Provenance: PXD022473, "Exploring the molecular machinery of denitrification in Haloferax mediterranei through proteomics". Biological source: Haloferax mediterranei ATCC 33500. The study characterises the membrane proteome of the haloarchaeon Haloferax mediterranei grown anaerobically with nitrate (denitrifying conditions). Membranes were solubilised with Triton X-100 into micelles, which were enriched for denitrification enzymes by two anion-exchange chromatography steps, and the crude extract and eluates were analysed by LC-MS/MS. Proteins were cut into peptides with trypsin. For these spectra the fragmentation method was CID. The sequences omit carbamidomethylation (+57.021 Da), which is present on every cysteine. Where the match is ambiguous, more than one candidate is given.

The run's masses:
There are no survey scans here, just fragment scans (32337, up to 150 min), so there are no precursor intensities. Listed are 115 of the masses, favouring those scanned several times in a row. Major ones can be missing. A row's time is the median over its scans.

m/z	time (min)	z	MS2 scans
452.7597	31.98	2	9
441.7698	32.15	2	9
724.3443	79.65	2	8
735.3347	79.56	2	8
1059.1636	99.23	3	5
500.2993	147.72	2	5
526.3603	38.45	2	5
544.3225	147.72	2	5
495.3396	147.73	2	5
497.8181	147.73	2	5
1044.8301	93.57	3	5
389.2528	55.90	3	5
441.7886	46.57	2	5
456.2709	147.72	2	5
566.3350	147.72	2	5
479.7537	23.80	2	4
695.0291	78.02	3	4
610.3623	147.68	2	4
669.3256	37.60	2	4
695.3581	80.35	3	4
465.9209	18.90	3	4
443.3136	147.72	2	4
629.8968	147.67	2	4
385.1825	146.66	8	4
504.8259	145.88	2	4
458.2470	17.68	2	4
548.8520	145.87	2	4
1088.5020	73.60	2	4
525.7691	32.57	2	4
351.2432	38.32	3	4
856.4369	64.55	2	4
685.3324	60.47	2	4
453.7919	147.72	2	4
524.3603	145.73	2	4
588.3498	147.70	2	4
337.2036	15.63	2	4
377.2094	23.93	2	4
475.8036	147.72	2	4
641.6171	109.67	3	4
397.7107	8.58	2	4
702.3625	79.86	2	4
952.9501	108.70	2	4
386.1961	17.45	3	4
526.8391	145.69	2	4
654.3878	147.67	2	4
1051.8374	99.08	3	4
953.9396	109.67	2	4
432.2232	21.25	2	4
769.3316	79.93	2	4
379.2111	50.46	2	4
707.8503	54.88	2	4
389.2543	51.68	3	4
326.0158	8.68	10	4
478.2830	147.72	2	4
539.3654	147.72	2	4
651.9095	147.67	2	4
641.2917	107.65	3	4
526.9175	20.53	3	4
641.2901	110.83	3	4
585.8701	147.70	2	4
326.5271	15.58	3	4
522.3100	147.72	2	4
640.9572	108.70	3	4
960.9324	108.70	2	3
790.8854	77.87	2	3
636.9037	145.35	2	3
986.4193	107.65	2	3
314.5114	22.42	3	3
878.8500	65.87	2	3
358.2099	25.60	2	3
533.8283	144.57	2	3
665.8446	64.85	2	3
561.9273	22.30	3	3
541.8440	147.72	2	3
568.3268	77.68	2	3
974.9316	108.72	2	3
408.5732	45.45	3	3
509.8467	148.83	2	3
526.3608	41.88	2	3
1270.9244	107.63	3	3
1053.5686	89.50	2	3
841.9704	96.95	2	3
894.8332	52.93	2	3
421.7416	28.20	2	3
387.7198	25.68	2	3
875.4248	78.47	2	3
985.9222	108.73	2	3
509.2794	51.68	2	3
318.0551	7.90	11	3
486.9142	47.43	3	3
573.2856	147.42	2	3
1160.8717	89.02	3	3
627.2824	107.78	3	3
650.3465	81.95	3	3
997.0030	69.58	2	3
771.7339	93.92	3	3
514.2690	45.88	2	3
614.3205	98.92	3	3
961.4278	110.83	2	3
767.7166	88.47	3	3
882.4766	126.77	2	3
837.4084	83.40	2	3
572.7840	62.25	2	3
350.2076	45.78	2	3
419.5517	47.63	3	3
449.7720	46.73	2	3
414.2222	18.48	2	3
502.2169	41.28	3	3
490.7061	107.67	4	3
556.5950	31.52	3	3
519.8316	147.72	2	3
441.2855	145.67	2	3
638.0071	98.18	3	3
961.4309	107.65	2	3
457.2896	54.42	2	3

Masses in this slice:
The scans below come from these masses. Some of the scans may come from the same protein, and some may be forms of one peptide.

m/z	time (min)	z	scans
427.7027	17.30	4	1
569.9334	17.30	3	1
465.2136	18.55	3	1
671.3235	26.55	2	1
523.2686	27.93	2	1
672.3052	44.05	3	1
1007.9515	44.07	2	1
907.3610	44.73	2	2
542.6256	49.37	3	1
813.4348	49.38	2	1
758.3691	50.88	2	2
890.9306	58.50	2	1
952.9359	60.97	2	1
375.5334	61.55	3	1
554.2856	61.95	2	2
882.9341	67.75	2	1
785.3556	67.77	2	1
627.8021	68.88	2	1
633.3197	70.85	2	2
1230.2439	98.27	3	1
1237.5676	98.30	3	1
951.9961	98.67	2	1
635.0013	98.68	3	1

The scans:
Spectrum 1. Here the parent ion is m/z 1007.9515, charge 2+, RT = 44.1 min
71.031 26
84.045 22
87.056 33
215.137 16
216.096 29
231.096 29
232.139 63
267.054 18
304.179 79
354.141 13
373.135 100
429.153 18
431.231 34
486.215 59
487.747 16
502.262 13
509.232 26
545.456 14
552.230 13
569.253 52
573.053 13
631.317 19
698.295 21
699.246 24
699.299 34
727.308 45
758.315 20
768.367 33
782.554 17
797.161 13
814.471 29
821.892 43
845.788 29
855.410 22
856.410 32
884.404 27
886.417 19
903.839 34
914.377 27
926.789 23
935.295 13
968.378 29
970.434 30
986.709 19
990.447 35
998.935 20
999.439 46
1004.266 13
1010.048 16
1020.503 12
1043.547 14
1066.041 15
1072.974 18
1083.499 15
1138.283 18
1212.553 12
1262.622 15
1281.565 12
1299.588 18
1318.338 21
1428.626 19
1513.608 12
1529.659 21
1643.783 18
Suggested sequence: (+42.01)-SNEITESEIDSHEAQAGR 99%
Peak identities:
87.056: imm N
215.137: internal IT
216.096: a2
231.096: internal TE
232.139: y2
354.141: internal SHE
373.135: b3
431.231: y4
486.215: b4
502.262: y5
569.253: b5-H2O
631.317: y6
698.295: b6-H2O
768.367: y7
821.892: y15++
855.410: y8
886.417: y16++
914.377: b8-H2O
970.434: y9
998.935: precursor-H2O++
999.439: precursor-NH3++
1083.499: y10
1212.553: y11
1281.565: y12-H2O
1299.588: y12
1428.626: y13
1513.608: b13
1529.659: y14

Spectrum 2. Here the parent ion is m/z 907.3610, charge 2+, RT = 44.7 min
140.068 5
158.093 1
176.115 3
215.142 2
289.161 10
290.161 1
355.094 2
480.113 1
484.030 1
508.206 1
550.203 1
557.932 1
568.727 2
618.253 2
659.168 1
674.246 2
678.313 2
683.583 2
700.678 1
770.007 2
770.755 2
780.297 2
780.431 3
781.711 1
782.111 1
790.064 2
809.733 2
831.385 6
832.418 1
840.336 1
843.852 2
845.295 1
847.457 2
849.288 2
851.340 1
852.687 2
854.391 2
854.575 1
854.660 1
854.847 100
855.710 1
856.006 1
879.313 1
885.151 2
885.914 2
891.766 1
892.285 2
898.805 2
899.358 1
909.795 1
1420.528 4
Suggested sequence: unidentified

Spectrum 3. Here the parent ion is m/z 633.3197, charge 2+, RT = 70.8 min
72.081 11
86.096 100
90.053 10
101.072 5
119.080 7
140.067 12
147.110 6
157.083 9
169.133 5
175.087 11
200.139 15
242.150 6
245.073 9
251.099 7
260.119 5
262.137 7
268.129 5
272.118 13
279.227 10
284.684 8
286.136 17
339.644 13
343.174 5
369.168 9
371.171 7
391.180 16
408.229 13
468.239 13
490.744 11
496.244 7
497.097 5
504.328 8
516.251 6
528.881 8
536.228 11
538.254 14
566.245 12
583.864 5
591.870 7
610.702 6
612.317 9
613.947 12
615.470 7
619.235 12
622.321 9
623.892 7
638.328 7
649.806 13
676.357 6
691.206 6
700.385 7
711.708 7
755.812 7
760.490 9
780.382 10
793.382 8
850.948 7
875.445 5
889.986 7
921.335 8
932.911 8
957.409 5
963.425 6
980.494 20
Suggested sequence: GDITVELFEDK 99%
Peak identities:
72.081: imm V
86.096: imm L/I
147.110: y1
262.137: y2
268.129: b3-H2O
286.136: b3
369.168: b4-H2O
391.180: y3
468.239: b5-H2O
490.744: y8++
538.254: y4
780.382: y6
875.445: b8
980.494: y8

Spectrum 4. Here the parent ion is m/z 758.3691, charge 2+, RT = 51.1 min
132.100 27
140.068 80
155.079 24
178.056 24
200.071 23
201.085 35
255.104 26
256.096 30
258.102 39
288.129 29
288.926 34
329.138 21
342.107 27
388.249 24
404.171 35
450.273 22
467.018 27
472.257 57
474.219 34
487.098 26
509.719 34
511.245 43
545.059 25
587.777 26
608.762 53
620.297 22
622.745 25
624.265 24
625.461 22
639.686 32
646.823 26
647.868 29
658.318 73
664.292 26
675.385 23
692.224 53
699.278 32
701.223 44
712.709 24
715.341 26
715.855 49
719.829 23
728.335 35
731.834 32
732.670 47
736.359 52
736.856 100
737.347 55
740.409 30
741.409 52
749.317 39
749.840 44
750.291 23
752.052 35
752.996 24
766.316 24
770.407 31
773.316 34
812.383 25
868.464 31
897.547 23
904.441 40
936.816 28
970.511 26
Suggested sequence: unidentified

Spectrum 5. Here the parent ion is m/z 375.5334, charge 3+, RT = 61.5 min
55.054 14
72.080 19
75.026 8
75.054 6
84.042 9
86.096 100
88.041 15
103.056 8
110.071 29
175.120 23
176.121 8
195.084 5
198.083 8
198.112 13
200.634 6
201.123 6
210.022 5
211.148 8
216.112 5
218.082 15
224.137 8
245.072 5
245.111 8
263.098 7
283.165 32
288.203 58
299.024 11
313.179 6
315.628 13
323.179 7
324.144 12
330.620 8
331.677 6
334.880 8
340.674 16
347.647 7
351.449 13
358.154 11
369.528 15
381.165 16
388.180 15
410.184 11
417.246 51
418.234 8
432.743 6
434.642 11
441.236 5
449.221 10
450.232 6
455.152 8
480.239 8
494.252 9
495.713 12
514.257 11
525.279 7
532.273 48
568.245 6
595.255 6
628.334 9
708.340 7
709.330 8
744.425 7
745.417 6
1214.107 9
Suggested sequence: GWHVLDEIR 99%
Peak identities:
72.080: imm V
86.096: imm L/I
110.071: imm H
175.120: y1
216.112: a2
288.203: y2
323.179: y5++
324.144: internal WH
369.528: precursor-H2O+++
381.165: b3
417.246: y3
480.239: b4
514.257: y4-H2O
525.279: y8-H2O++
532.273: y4
628.334: y5-NH3
708.340: b6
744.425: y6

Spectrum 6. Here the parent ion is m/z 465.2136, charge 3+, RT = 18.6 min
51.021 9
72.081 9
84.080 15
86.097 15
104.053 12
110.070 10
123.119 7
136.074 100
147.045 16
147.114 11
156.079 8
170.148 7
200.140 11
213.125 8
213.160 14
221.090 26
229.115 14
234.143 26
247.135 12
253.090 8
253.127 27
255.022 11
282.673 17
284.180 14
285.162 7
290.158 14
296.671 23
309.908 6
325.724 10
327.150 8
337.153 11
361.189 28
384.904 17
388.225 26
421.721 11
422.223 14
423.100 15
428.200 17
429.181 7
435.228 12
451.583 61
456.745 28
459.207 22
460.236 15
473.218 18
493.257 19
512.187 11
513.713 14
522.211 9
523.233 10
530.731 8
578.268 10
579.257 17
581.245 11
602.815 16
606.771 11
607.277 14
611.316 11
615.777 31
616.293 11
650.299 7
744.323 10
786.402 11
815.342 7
Suggested sequence: YGIDHSAATEDSK 99%
Peak identities:
84.080: imm K-NH3
86.097: imm L/I
110.070: imm H
136.074: imm Y
147.114: y1
221.090: b2
234.143: y2
337.153: b6++
459.207: precursor-H2O+++
473.218: y9++
522.211: y10-NH3++
523.233: b10++
530.731: y10++
578.268: y11-H2O++
579.257: y5
606.771: y12-H2O++
607.277: y12-NH3++
615.777: y12++
650.299: y6
744.323: b7

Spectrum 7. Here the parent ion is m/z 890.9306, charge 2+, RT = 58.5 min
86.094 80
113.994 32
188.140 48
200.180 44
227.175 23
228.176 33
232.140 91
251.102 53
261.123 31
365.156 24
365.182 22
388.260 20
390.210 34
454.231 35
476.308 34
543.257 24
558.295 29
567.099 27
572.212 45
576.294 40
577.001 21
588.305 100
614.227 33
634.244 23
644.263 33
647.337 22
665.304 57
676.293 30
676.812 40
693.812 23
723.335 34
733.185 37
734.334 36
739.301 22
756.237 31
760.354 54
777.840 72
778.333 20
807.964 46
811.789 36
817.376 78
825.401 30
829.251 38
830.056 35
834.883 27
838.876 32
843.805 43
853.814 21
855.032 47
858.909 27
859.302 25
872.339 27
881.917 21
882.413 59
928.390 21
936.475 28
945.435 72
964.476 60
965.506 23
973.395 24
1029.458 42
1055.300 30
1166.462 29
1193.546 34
Suggested sequence: IISDFM(+15.99)IQGGDPTGTGR 99%
Peak identities:
86.094: imm L/I
227.175: b2
232.140: y2
390.210: y4
558.295: b5-H2O
576.294: b5
588.305: y6
676.812: y13++
723.335: b6
734.334: y14++
760.354: y8
777.840: y15++
817.376: y9
881.917: precursor-H2O++
882.413: precursor-NH3++
945.435: y10
964.476: b8
1193.546: b11

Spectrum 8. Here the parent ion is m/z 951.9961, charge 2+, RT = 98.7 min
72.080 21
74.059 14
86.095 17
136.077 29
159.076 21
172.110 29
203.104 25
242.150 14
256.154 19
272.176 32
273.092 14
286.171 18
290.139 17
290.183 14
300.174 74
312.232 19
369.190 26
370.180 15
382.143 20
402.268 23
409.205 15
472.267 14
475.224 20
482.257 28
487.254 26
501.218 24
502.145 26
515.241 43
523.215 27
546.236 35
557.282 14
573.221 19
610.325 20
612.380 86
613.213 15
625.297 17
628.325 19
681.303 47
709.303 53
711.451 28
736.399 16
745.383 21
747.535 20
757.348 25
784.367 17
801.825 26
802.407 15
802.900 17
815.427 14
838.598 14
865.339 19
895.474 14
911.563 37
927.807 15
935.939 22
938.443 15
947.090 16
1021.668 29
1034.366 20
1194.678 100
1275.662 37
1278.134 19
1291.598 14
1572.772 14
Suggested sequence: WLMDYPDATVVPIVGAR 90%
Peak identities:
72.080: imm V
74.059: imm T
86.095: imm L/I
136.077: imm Y
272.176: a2
300.174: b2
546.236: b4
612.380: y6
681.303: a5
709.303: b5
711.451: y7
802.407: y15++
911.563: y9
1194.678: y12
1291.598: b11

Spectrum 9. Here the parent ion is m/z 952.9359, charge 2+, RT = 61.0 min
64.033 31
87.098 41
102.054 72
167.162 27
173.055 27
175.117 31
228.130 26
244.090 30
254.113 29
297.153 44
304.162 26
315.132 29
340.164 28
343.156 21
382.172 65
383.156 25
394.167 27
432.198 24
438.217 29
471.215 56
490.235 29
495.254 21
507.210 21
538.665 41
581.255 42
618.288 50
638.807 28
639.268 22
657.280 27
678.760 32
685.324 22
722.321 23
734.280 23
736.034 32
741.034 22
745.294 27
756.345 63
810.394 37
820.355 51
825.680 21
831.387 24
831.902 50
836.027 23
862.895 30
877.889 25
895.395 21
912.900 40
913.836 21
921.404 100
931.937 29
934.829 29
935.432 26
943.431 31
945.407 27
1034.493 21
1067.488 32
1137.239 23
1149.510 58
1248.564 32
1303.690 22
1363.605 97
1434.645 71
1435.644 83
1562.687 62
Suggested sequence: ENVGAADVDLTSDQWER 99%
Peak identities:
102.054: a1
175.117: y1
228.130: internal VGA
244.090: b2
304.162: y2
343.156: b3
382.172: b4-H2O
383.156: b4-NH3
471.215: b5
490.235: y3
618.288: y4
639.268: b7-H2O
657.280: b7
756.345: b8
820.355: y6
831.387: y15++
921.404: y7
1034.493: y8
1067.488: b11-H2O
1149.510: y9
1248.564: y10
1363.605: y11
1434.645: y12
1435.644: y12 13C
1562.687: y14

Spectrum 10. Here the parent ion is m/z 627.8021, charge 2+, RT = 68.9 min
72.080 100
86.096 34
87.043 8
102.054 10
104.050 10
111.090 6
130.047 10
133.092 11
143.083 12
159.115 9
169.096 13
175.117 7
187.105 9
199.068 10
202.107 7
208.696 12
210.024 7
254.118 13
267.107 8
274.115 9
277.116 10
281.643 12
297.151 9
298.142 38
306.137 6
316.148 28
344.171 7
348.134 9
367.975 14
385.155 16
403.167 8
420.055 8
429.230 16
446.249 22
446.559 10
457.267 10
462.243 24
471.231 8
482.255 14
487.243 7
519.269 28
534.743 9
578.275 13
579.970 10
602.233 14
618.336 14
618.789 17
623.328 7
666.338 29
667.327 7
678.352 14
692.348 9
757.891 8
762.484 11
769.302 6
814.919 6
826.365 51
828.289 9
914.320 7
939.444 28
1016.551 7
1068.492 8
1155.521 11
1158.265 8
Suggested sequence: VSELCFGTWR 99%
Peak identities:
72.080: imm V
86.096: imm L/I
102.054: imm E
159.115: a2
169.096: b2-H2O
175.117: y1
187.105: b2
298.142: b3-H2O
316.148: b3
344.171: y2-NH3
429.230: b4
462.243: y3
519.269: y4
534.743: y8++
578.275: y9++
618.789: precursor-H2O++
666.338: y5
826.365: y6
939.444: y7
1068.492: y8
1155.521: y9

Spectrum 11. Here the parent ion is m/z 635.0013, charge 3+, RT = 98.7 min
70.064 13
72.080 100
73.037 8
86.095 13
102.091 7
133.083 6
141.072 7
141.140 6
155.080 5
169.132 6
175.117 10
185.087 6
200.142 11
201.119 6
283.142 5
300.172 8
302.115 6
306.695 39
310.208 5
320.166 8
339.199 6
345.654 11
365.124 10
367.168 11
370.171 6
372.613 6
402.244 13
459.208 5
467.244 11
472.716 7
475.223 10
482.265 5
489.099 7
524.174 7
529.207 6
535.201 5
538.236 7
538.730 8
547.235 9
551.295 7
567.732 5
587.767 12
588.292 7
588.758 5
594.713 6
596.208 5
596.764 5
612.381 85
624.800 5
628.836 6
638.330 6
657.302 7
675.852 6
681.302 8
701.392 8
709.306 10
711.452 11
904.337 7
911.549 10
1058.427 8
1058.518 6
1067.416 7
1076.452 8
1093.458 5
The same neutral mass as scan 8, in a different charge state and at about the same time. Shared peaks include scan 8's b2, b5, y6 and y7.
Suggested sequence: WLMDYPDATVVPIVGAR 90%
Peak identities:
70.064: imm P
72.080: imm V
86.095: imm L/I
175.117: y1
300.172: b2
306.695: y6++
402.244: y4
612.381: y6
681.302: a5
709.306: b5
711.452: y7
1093.458: b9

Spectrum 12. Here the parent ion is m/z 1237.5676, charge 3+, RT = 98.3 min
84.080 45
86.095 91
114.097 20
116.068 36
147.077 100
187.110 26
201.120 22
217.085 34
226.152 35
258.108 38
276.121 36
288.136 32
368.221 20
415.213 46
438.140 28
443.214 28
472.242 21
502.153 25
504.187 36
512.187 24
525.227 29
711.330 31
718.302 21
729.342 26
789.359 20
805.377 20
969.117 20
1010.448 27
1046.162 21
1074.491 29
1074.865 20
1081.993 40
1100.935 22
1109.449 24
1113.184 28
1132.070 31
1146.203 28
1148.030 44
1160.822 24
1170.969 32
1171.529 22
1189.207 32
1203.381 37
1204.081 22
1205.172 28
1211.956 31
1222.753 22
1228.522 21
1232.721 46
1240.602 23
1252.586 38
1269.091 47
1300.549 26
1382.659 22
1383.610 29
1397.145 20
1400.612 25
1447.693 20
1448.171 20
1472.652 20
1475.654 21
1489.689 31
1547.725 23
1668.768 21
Suggested sequence: VTDGMDVVEDIGSVPTDSNDKPVSDVVLESVDVEQ with a sodium ion in place of a proton (+21.982 Da) (unlocalised) 40%; alternatively something unlisted 60%
Peak identities:
84.080: imm K-NH3
86.095: imm L/I
147.077: y1
201.120: b2
258.108: y2-H2O
276.121: y2
443.214: internal DVVE
718.302: b7
1240.602: y23++
1269.091: y24++
1300.549: b13-H2O
1397.145: b27++
1447.693: y27++
1668.768: b32++

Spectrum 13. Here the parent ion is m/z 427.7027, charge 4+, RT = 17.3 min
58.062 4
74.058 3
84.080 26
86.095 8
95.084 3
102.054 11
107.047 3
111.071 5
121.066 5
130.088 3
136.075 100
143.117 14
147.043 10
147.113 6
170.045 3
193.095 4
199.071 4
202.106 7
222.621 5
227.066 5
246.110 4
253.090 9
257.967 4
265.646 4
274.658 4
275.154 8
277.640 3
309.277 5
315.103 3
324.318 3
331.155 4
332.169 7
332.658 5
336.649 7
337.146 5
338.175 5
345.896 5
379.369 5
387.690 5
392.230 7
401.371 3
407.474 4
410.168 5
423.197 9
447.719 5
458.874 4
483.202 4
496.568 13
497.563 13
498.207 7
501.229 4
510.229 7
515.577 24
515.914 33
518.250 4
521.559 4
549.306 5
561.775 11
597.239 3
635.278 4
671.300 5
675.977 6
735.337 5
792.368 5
Suggested sequence: YGIDHSAATEDSKGEK 99%
Peak identities:
84.080: imm K-NH3
86.095: imm L/I
102.054: imm E
130.088: y1-NH3
136.075: imm Y
147.113: y1
193.095: a2
253.090: internal DH
265.646: y5-H2O++
274.658: y5++
332.169: y6++
337.146: b6++
387.690: y7-H2O++
423.197: precursor-H2O++++
458.874: y13+++
496.568: y14+++
515.577: y15+++
515.914: y15+++ 13C
518.250: y10++
561.775: y11++
735.337: y14-H2O++
792.368: y7

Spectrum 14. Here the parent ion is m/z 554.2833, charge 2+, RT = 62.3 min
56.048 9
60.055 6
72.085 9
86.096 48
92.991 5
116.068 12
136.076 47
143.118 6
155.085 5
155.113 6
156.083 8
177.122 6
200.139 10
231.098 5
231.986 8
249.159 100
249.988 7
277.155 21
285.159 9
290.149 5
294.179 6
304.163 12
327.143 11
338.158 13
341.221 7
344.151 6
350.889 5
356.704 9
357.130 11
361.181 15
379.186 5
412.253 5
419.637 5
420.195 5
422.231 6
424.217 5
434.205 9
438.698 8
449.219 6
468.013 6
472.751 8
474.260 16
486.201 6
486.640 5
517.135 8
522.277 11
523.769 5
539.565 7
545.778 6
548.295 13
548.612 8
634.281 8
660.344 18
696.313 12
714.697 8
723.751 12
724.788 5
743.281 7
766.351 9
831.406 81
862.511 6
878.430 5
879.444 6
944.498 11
Suggested sequence: YIGNWLADR 99%
Peak identities:
86.096: imm L/I
136.076: imm Y
249.159: a2
277.155: b2
290.149: y2
344.151: y3-NH3
361.181: y3
379.186: y6-NH3++
472.751: y8++
474.260: y4
545.778: precursor-NH3++
660.344: y5
831.406: y7
944.498: y8

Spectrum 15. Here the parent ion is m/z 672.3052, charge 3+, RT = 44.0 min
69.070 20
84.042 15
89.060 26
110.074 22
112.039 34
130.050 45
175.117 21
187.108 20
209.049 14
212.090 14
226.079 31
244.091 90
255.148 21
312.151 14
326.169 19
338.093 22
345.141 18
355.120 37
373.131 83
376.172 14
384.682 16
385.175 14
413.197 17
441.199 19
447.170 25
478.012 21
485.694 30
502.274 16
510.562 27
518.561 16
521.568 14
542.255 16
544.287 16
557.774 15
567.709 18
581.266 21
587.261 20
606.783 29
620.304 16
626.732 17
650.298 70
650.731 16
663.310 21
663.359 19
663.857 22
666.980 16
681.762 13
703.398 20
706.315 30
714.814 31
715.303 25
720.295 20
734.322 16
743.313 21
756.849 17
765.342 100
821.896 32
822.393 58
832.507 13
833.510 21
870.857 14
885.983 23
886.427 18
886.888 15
The same neutral mass as scan 1, at another charge and at about the same time. Shared peaks include that scan's b3, y5 and y15++.
Suggested sequence: (+42.01)-SNEITESEIDSHEAQAGR 99%
Peak identities:
110.074: imm H
130.050: b1
175.117: y1
226.079: b2-H2O
244.091: b2
345.141: a3
355.120: b3-H2O
373.131: b3
376.172: y7-NH3++
447.170: internal TESE
502.274: y5
542.255: y10++
587.261: b5
606.783: y11++
650.298: y12++
706.315: y13-NH3++
714.814: y13++
765.342: y14++
821.896: y15++
822.393: y15++ 13C

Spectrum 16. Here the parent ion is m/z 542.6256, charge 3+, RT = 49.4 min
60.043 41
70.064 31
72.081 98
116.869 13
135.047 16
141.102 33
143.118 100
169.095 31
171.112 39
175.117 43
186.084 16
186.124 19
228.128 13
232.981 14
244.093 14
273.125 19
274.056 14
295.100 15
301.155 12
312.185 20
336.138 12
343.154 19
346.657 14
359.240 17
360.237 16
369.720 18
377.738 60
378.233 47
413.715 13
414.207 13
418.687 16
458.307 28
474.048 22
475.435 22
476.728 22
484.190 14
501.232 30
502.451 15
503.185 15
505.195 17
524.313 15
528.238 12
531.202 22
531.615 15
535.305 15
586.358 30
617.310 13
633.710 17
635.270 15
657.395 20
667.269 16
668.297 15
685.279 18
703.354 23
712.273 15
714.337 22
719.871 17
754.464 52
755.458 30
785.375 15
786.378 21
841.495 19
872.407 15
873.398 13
Suggested sequence: AVSNEVNASPAQVALR 99%
Peak identities:
60.043: imm S
70.064: imm P
72.081: imm V
141.102: internal PA-CO
143.118: a2
169.095: internal PA
171.112: b2
175.117: y1
244.093: internal NE
359.240: y3
377.738: y7++
458.307: y4
501.232: b5
586.358: y5
657.395: y6
714.337: b7
719.871: y14-NH3++
754.464: y7
785.375: b8
841.495: y8
872.407: b9

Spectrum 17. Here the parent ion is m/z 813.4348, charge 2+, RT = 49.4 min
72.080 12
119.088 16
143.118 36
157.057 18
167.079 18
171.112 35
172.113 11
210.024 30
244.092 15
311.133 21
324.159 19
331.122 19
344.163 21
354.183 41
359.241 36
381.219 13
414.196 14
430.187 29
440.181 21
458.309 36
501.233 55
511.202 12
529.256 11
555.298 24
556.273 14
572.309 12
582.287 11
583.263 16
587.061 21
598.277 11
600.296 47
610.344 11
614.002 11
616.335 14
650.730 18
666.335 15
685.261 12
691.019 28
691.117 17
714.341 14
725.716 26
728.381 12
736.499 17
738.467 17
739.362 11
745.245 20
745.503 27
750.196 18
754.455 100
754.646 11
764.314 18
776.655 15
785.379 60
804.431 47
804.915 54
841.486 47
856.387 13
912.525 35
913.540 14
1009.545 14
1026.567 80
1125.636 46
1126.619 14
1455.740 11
Same neutral mass as scan 16, at another charge and at about the same time. The peaks in common include scan 16's b2, b5, b7, b8, y3, y4, y7 and y8.
Suggested sequence: AVSNEVNASPAQVALR 99%
Peak identities:
72.080: imm V
143.118: a2
171.112: b2
172.113: b2 13C
244.092: internal NE
331.122: internal SNE
359.241: y3
414.196: internal EVNA
458.309: y4
501.233: b5
582.287: b6-H2O
600.296: b6
714.341: b7
728.381: y14++
754.455: y7
785.379: b8
804.431: precursor-H2O++
804.915: precursor-NH3++
841.486: y8
912.525: y9
1009.545: y10-NH3
1026.567: y10
1125.636: y11
1455.740: y14

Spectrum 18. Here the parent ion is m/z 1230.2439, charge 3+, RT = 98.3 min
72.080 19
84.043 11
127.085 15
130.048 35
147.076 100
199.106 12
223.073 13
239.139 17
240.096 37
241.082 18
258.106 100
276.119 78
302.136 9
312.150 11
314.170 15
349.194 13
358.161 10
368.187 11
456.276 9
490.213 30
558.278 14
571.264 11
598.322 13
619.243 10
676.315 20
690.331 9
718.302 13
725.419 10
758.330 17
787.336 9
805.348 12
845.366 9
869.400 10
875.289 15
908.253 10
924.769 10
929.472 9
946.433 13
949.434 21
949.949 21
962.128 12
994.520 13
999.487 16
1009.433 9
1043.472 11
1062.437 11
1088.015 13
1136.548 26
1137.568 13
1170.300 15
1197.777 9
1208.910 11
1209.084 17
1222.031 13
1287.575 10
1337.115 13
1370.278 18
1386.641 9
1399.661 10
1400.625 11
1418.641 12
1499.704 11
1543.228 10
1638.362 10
Suggested sequence: VTDGMDVVEDIGSVPTDSNDKPVSDVVLESVDVEQ 90%
Peak identities:
72.080: imm V
130.048: y1-NH3
147.076: y1
199.106: internal PT
258.106: y2-H2O
276.119: y2
302.136: internal VSD
314.170: internal DVV
358.161: y3-NH3
490.213: y4
571.264: y5-H2O
619.243: b6
676.315: y6
718.302: b7
787.336: y7-H2O
805.348: y7
946.433: b9
999.487: y9-H2O
1088.015: y20++
1136.548: y21++
1399.661: b14-H2O

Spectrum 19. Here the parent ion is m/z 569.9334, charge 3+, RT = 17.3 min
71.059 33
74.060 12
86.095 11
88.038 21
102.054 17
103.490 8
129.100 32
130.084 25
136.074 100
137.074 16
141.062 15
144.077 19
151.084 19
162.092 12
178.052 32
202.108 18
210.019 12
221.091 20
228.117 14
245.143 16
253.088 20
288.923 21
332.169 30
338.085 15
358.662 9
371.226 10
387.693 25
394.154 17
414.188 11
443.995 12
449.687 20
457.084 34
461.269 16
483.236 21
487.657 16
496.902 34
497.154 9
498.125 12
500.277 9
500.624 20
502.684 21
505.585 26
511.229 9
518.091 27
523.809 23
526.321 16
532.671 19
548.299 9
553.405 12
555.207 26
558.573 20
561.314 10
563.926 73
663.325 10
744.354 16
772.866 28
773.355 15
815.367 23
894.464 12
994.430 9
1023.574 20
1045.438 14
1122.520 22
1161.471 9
Against scan 6, this peptide measures about 314.16 Da heavier. Recurring here: scan 6's b2. Shifted by that mass, divided by the ion's charge: that scan's y1 to 461.269 (y4 here), y2 to 548.299 (y5 here), y12++ to 772.866 (y15++ here).
Suggested sequence: YGIDHSAATEDSKGEK 99%
Peak identities:
74.060: y1++
86.095: imm L/I
88.038: imm D
102.054: imm E
129.100: y1-H2O
130.084: y1-NH3
136.074: imm Y
221.091: b2
332.169: y6++
387.693: y7-H2O++
461.269: y4
548.299: y5
563.926: precursor-H2O+++
663.325: y6
744.354: y14++
772.866: y15++
815.367: b8
1122.520: y11

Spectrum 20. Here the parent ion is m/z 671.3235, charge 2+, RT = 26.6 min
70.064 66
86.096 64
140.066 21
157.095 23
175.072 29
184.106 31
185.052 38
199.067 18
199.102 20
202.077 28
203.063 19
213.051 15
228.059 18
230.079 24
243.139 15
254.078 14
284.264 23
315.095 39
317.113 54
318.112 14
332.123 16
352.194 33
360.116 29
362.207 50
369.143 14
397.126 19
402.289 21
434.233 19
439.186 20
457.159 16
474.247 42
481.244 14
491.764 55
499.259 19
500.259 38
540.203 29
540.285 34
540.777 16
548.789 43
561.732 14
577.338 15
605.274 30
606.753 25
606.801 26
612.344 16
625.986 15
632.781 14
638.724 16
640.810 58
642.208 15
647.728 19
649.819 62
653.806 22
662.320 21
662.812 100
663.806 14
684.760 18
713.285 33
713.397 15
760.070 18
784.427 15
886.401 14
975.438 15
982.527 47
Suggested sequence: (+43.01)-SDNPTATLHTNK 85%; alternatively something unlisted 15%
Peak identities:
70.064: imm P
86.096: imm L/I
228.059: b2-H2O
332.123: a3
352.194: internal TLH
360.116: b3
362.207: y3
434.233: y8-H2O++
457.159: b4
481.244: y4-H2O
491.764: y9++
499.259: y4
540.203: b5-H2O
540.285: y10-NH3++
548.789: y10++
612.344: y5
662.320: precursor-H2O++
662.812: precursor-NH3++
713.285: b7-NH3
713.397: y6
784.427: y7
982.527: y9

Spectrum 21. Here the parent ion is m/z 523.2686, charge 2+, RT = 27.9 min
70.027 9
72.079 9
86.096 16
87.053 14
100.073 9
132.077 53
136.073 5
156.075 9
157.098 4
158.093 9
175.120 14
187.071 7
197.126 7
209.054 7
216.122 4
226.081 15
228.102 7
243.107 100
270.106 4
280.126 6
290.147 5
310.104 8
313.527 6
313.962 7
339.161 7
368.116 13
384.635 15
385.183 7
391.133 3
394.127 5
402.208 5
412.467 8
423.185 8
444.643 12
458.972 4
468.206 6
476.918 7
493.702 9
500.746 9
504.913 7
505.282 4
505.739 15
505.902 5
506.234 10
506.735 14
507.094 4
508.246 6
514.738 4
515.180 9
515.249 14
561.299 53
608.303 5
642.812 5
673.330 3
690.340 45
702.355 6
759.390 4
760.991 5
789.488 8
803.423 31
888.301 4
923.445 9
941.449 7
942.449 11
Suggested sequence: NQIEGTLDR 99%
Peak identities:
86.096: imm L/I
158.093: y1-NH3
175.120: y1
187.071: internal EG
226.081: b2-NH3
243.107: b2
290.147: y2
339.161: b3-NH3
468.206: b4-NH3
561.299: y5
690.340: y6
803.423: y7

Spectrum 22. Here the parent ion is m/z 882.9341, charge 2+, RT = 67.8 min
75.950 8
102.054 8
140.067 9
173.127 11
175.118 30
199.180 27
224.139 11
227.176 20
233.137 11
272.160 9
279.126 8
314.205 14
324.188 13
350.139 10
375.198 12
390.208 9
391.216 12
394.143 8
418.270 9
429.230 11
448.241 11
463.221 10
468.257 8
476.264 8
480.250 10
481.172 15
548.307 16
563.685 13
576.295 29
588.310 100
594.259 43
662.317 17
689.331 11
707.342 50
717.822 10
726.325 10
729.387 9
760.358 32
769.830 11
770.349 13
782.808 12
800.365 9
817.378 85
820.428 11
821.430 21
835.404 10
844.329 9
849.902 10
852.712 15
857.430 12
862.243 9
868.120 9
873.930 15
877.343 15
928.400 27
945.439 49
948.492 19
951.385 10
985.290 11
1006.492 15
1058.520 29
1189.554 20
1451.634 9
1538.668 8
Relative to scan 7, this peptide measures about 15.99 Da lighter. The peaks in common include that scan's b2, b5, y4, y6, y8, y9 and y10. Shifted by that mass, divided by the ion's charge: that scan's b6 to 707.342, b8 to 948.492, y14++ to 726.325.
Suggested sequence: IISDFMIQGGDPTGTGR 99%
Peak identities:
175.118: y1
199.180: a2
227.176: b2
314.205: b3
390.208: y4
394.143: internal DFM
429.230: b4
481.172: internal SDFM
548.307: a5
576.295: b5
588.310: y6
689.331: b6-H2O
707.342: b6
717.822: y14-NH3++
726.325: y14++
760.358: y8
800.365: y9-NH3
817.378: y9
820.428: b7
873.930: precursor-H2O++
928.400: y10-NH3
945.439: y10
948.492: b8
1058.520: y11
1189.554: y12
1451.634: y14
1538.668: y15

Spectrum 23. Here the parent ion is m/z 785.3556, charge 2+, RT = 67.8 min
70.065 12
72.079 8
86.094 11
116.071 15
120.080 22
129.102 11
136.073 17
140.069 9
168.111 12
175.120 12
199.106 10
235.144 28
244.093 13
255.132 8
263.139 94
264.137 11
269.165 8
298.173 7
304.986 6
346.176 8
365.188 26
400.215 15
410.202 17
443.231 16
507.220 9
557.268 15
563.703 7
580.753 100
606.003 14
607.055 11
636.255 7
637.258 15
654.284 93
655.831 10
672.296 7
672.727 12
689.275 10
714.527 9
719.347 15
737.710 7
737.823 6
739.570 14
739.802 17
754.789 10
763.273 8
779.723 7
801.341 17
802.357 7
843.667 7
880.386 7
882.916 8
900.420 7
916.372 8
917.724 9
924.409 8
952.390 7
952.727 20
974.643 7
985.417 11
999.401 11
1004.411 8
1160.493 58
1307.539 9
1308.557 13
Suggested sequence: VYFPFDEDNPNGR 99%
Peak identities:
70.065: imm P
72.079: imm V
120.080: imm F
136.073: imm Y
175.120: y1
235.144: a2
263.139: b2
346.176: y3
410.202: b3
443.231: y4
507.220: internal FPFD
580.753: y10++
654.284: y11++
672.296: y6
801.341: y7
880.386: b7-H2O
916.372: y8
1160.493: y10

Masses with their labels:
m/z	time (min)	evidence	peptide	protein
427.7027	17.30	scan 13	YGIDHSAATEDSKGEK	DUF4212 domain-containing protein (I3R9Q6)
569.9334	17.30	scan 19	YGIDHSAATEDSKGEK	DUF4212 domain-containing protein (I3R9Q6)
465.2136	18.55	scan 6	YGIDHSAATEDSK	DUF4212 domain-containing protein (I3R9Q6)
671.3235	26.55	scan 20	(+43.01)-SDNPTATLHTNK	ppiB
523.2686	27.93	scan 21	NQIEGTLDR	Aldo/keto reductase (I3R3B4)
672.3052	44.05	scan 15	(+42.01)-SNEITESEIDSHEAQAGR	DUF4212 domain-containing protein (I3R9Q6)
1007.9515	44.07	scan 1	(+42.01)-SNEITESEIDSHEAQAGR	DUF4212 domain-containing protein (I3R9Q6)
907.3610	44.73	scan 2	no label	-
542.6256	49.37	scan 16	AVSNEVNASPAQVALR	Aldo/keto reductase (I3R3B4)
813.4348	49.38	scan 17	AVSNEVNASPAQVALR	Aldo/keto reductase (I3R3B4)
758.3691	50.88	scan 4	no label	-
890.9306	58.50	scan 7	IISDFM(+15.99)IQGGDPTGTGR	ppiB
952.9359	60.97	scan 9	ENVGAADVDLTSDQWER	Aldo/keto reductase (I3R3B4)
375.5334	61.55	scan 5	GWHVLDEIR	Aldo/keto reductase (I3R3B4)
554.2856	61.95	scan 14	YIGNWLADR	Aldo/keto reductase (I3R3B4)
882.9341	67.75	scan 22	IISDFMIQGGDPTGTGR	ppiB
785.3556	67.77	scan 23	VYFPFDEDNPNGR	Aldo/keto reductase (I3R3B4)
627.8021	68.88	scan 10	VSELCFGTWR	Aldo/keto reductase (I3R3B4)
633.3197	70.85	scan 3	GDITVELFEDK	ppiB
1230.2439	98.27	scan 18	VTDGMDVVEDIGSVPTDSNDKPVSDVVLESVDVEQ	ppiB
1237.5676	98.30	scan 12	VTDGMDVVEDIGSVPTDSNDKPVSDVVLESVDVEQ with a sodium ion in place of a proton (+21.982 Da); the site is not settled (only a guess)	ppiB, if the peptide is right
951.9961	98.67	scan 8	WLMDYPDATVVPIVGAR	Aldo/keto reductase (I3R3B4)
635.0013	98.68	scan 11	WLMDYPDATVVPIVGAR	Aldo/keto reductase (I3R3B4)

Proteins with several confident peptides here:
- Scans 1, 6, 13, 15 and 19: 3 peptides of DUF4212 domain-containing protein (HFX_5132, I3R9Q6). These scans cover residues 2-19 and 119-134 of its 147 residues.
- Scans 3, 7, 18, 20 and 22: 4 peptides of peptidylprolyl isomerase (ppiB, I3R6V1). These scans cover residues 2-24, 65-81 and 138-172 of its 172 residues. Scan 12 may belong here too.
- Scans 5, 8, 9, 10, 11, 14, 16, 17, 21 and 23: 8 peptides of Aldo/keto reductase (HFX_1006, I3R3B4). These scans cover residues 15-24, 71-79, 90-102, 111-119, 261-302 and 309-325 of its 340 residues.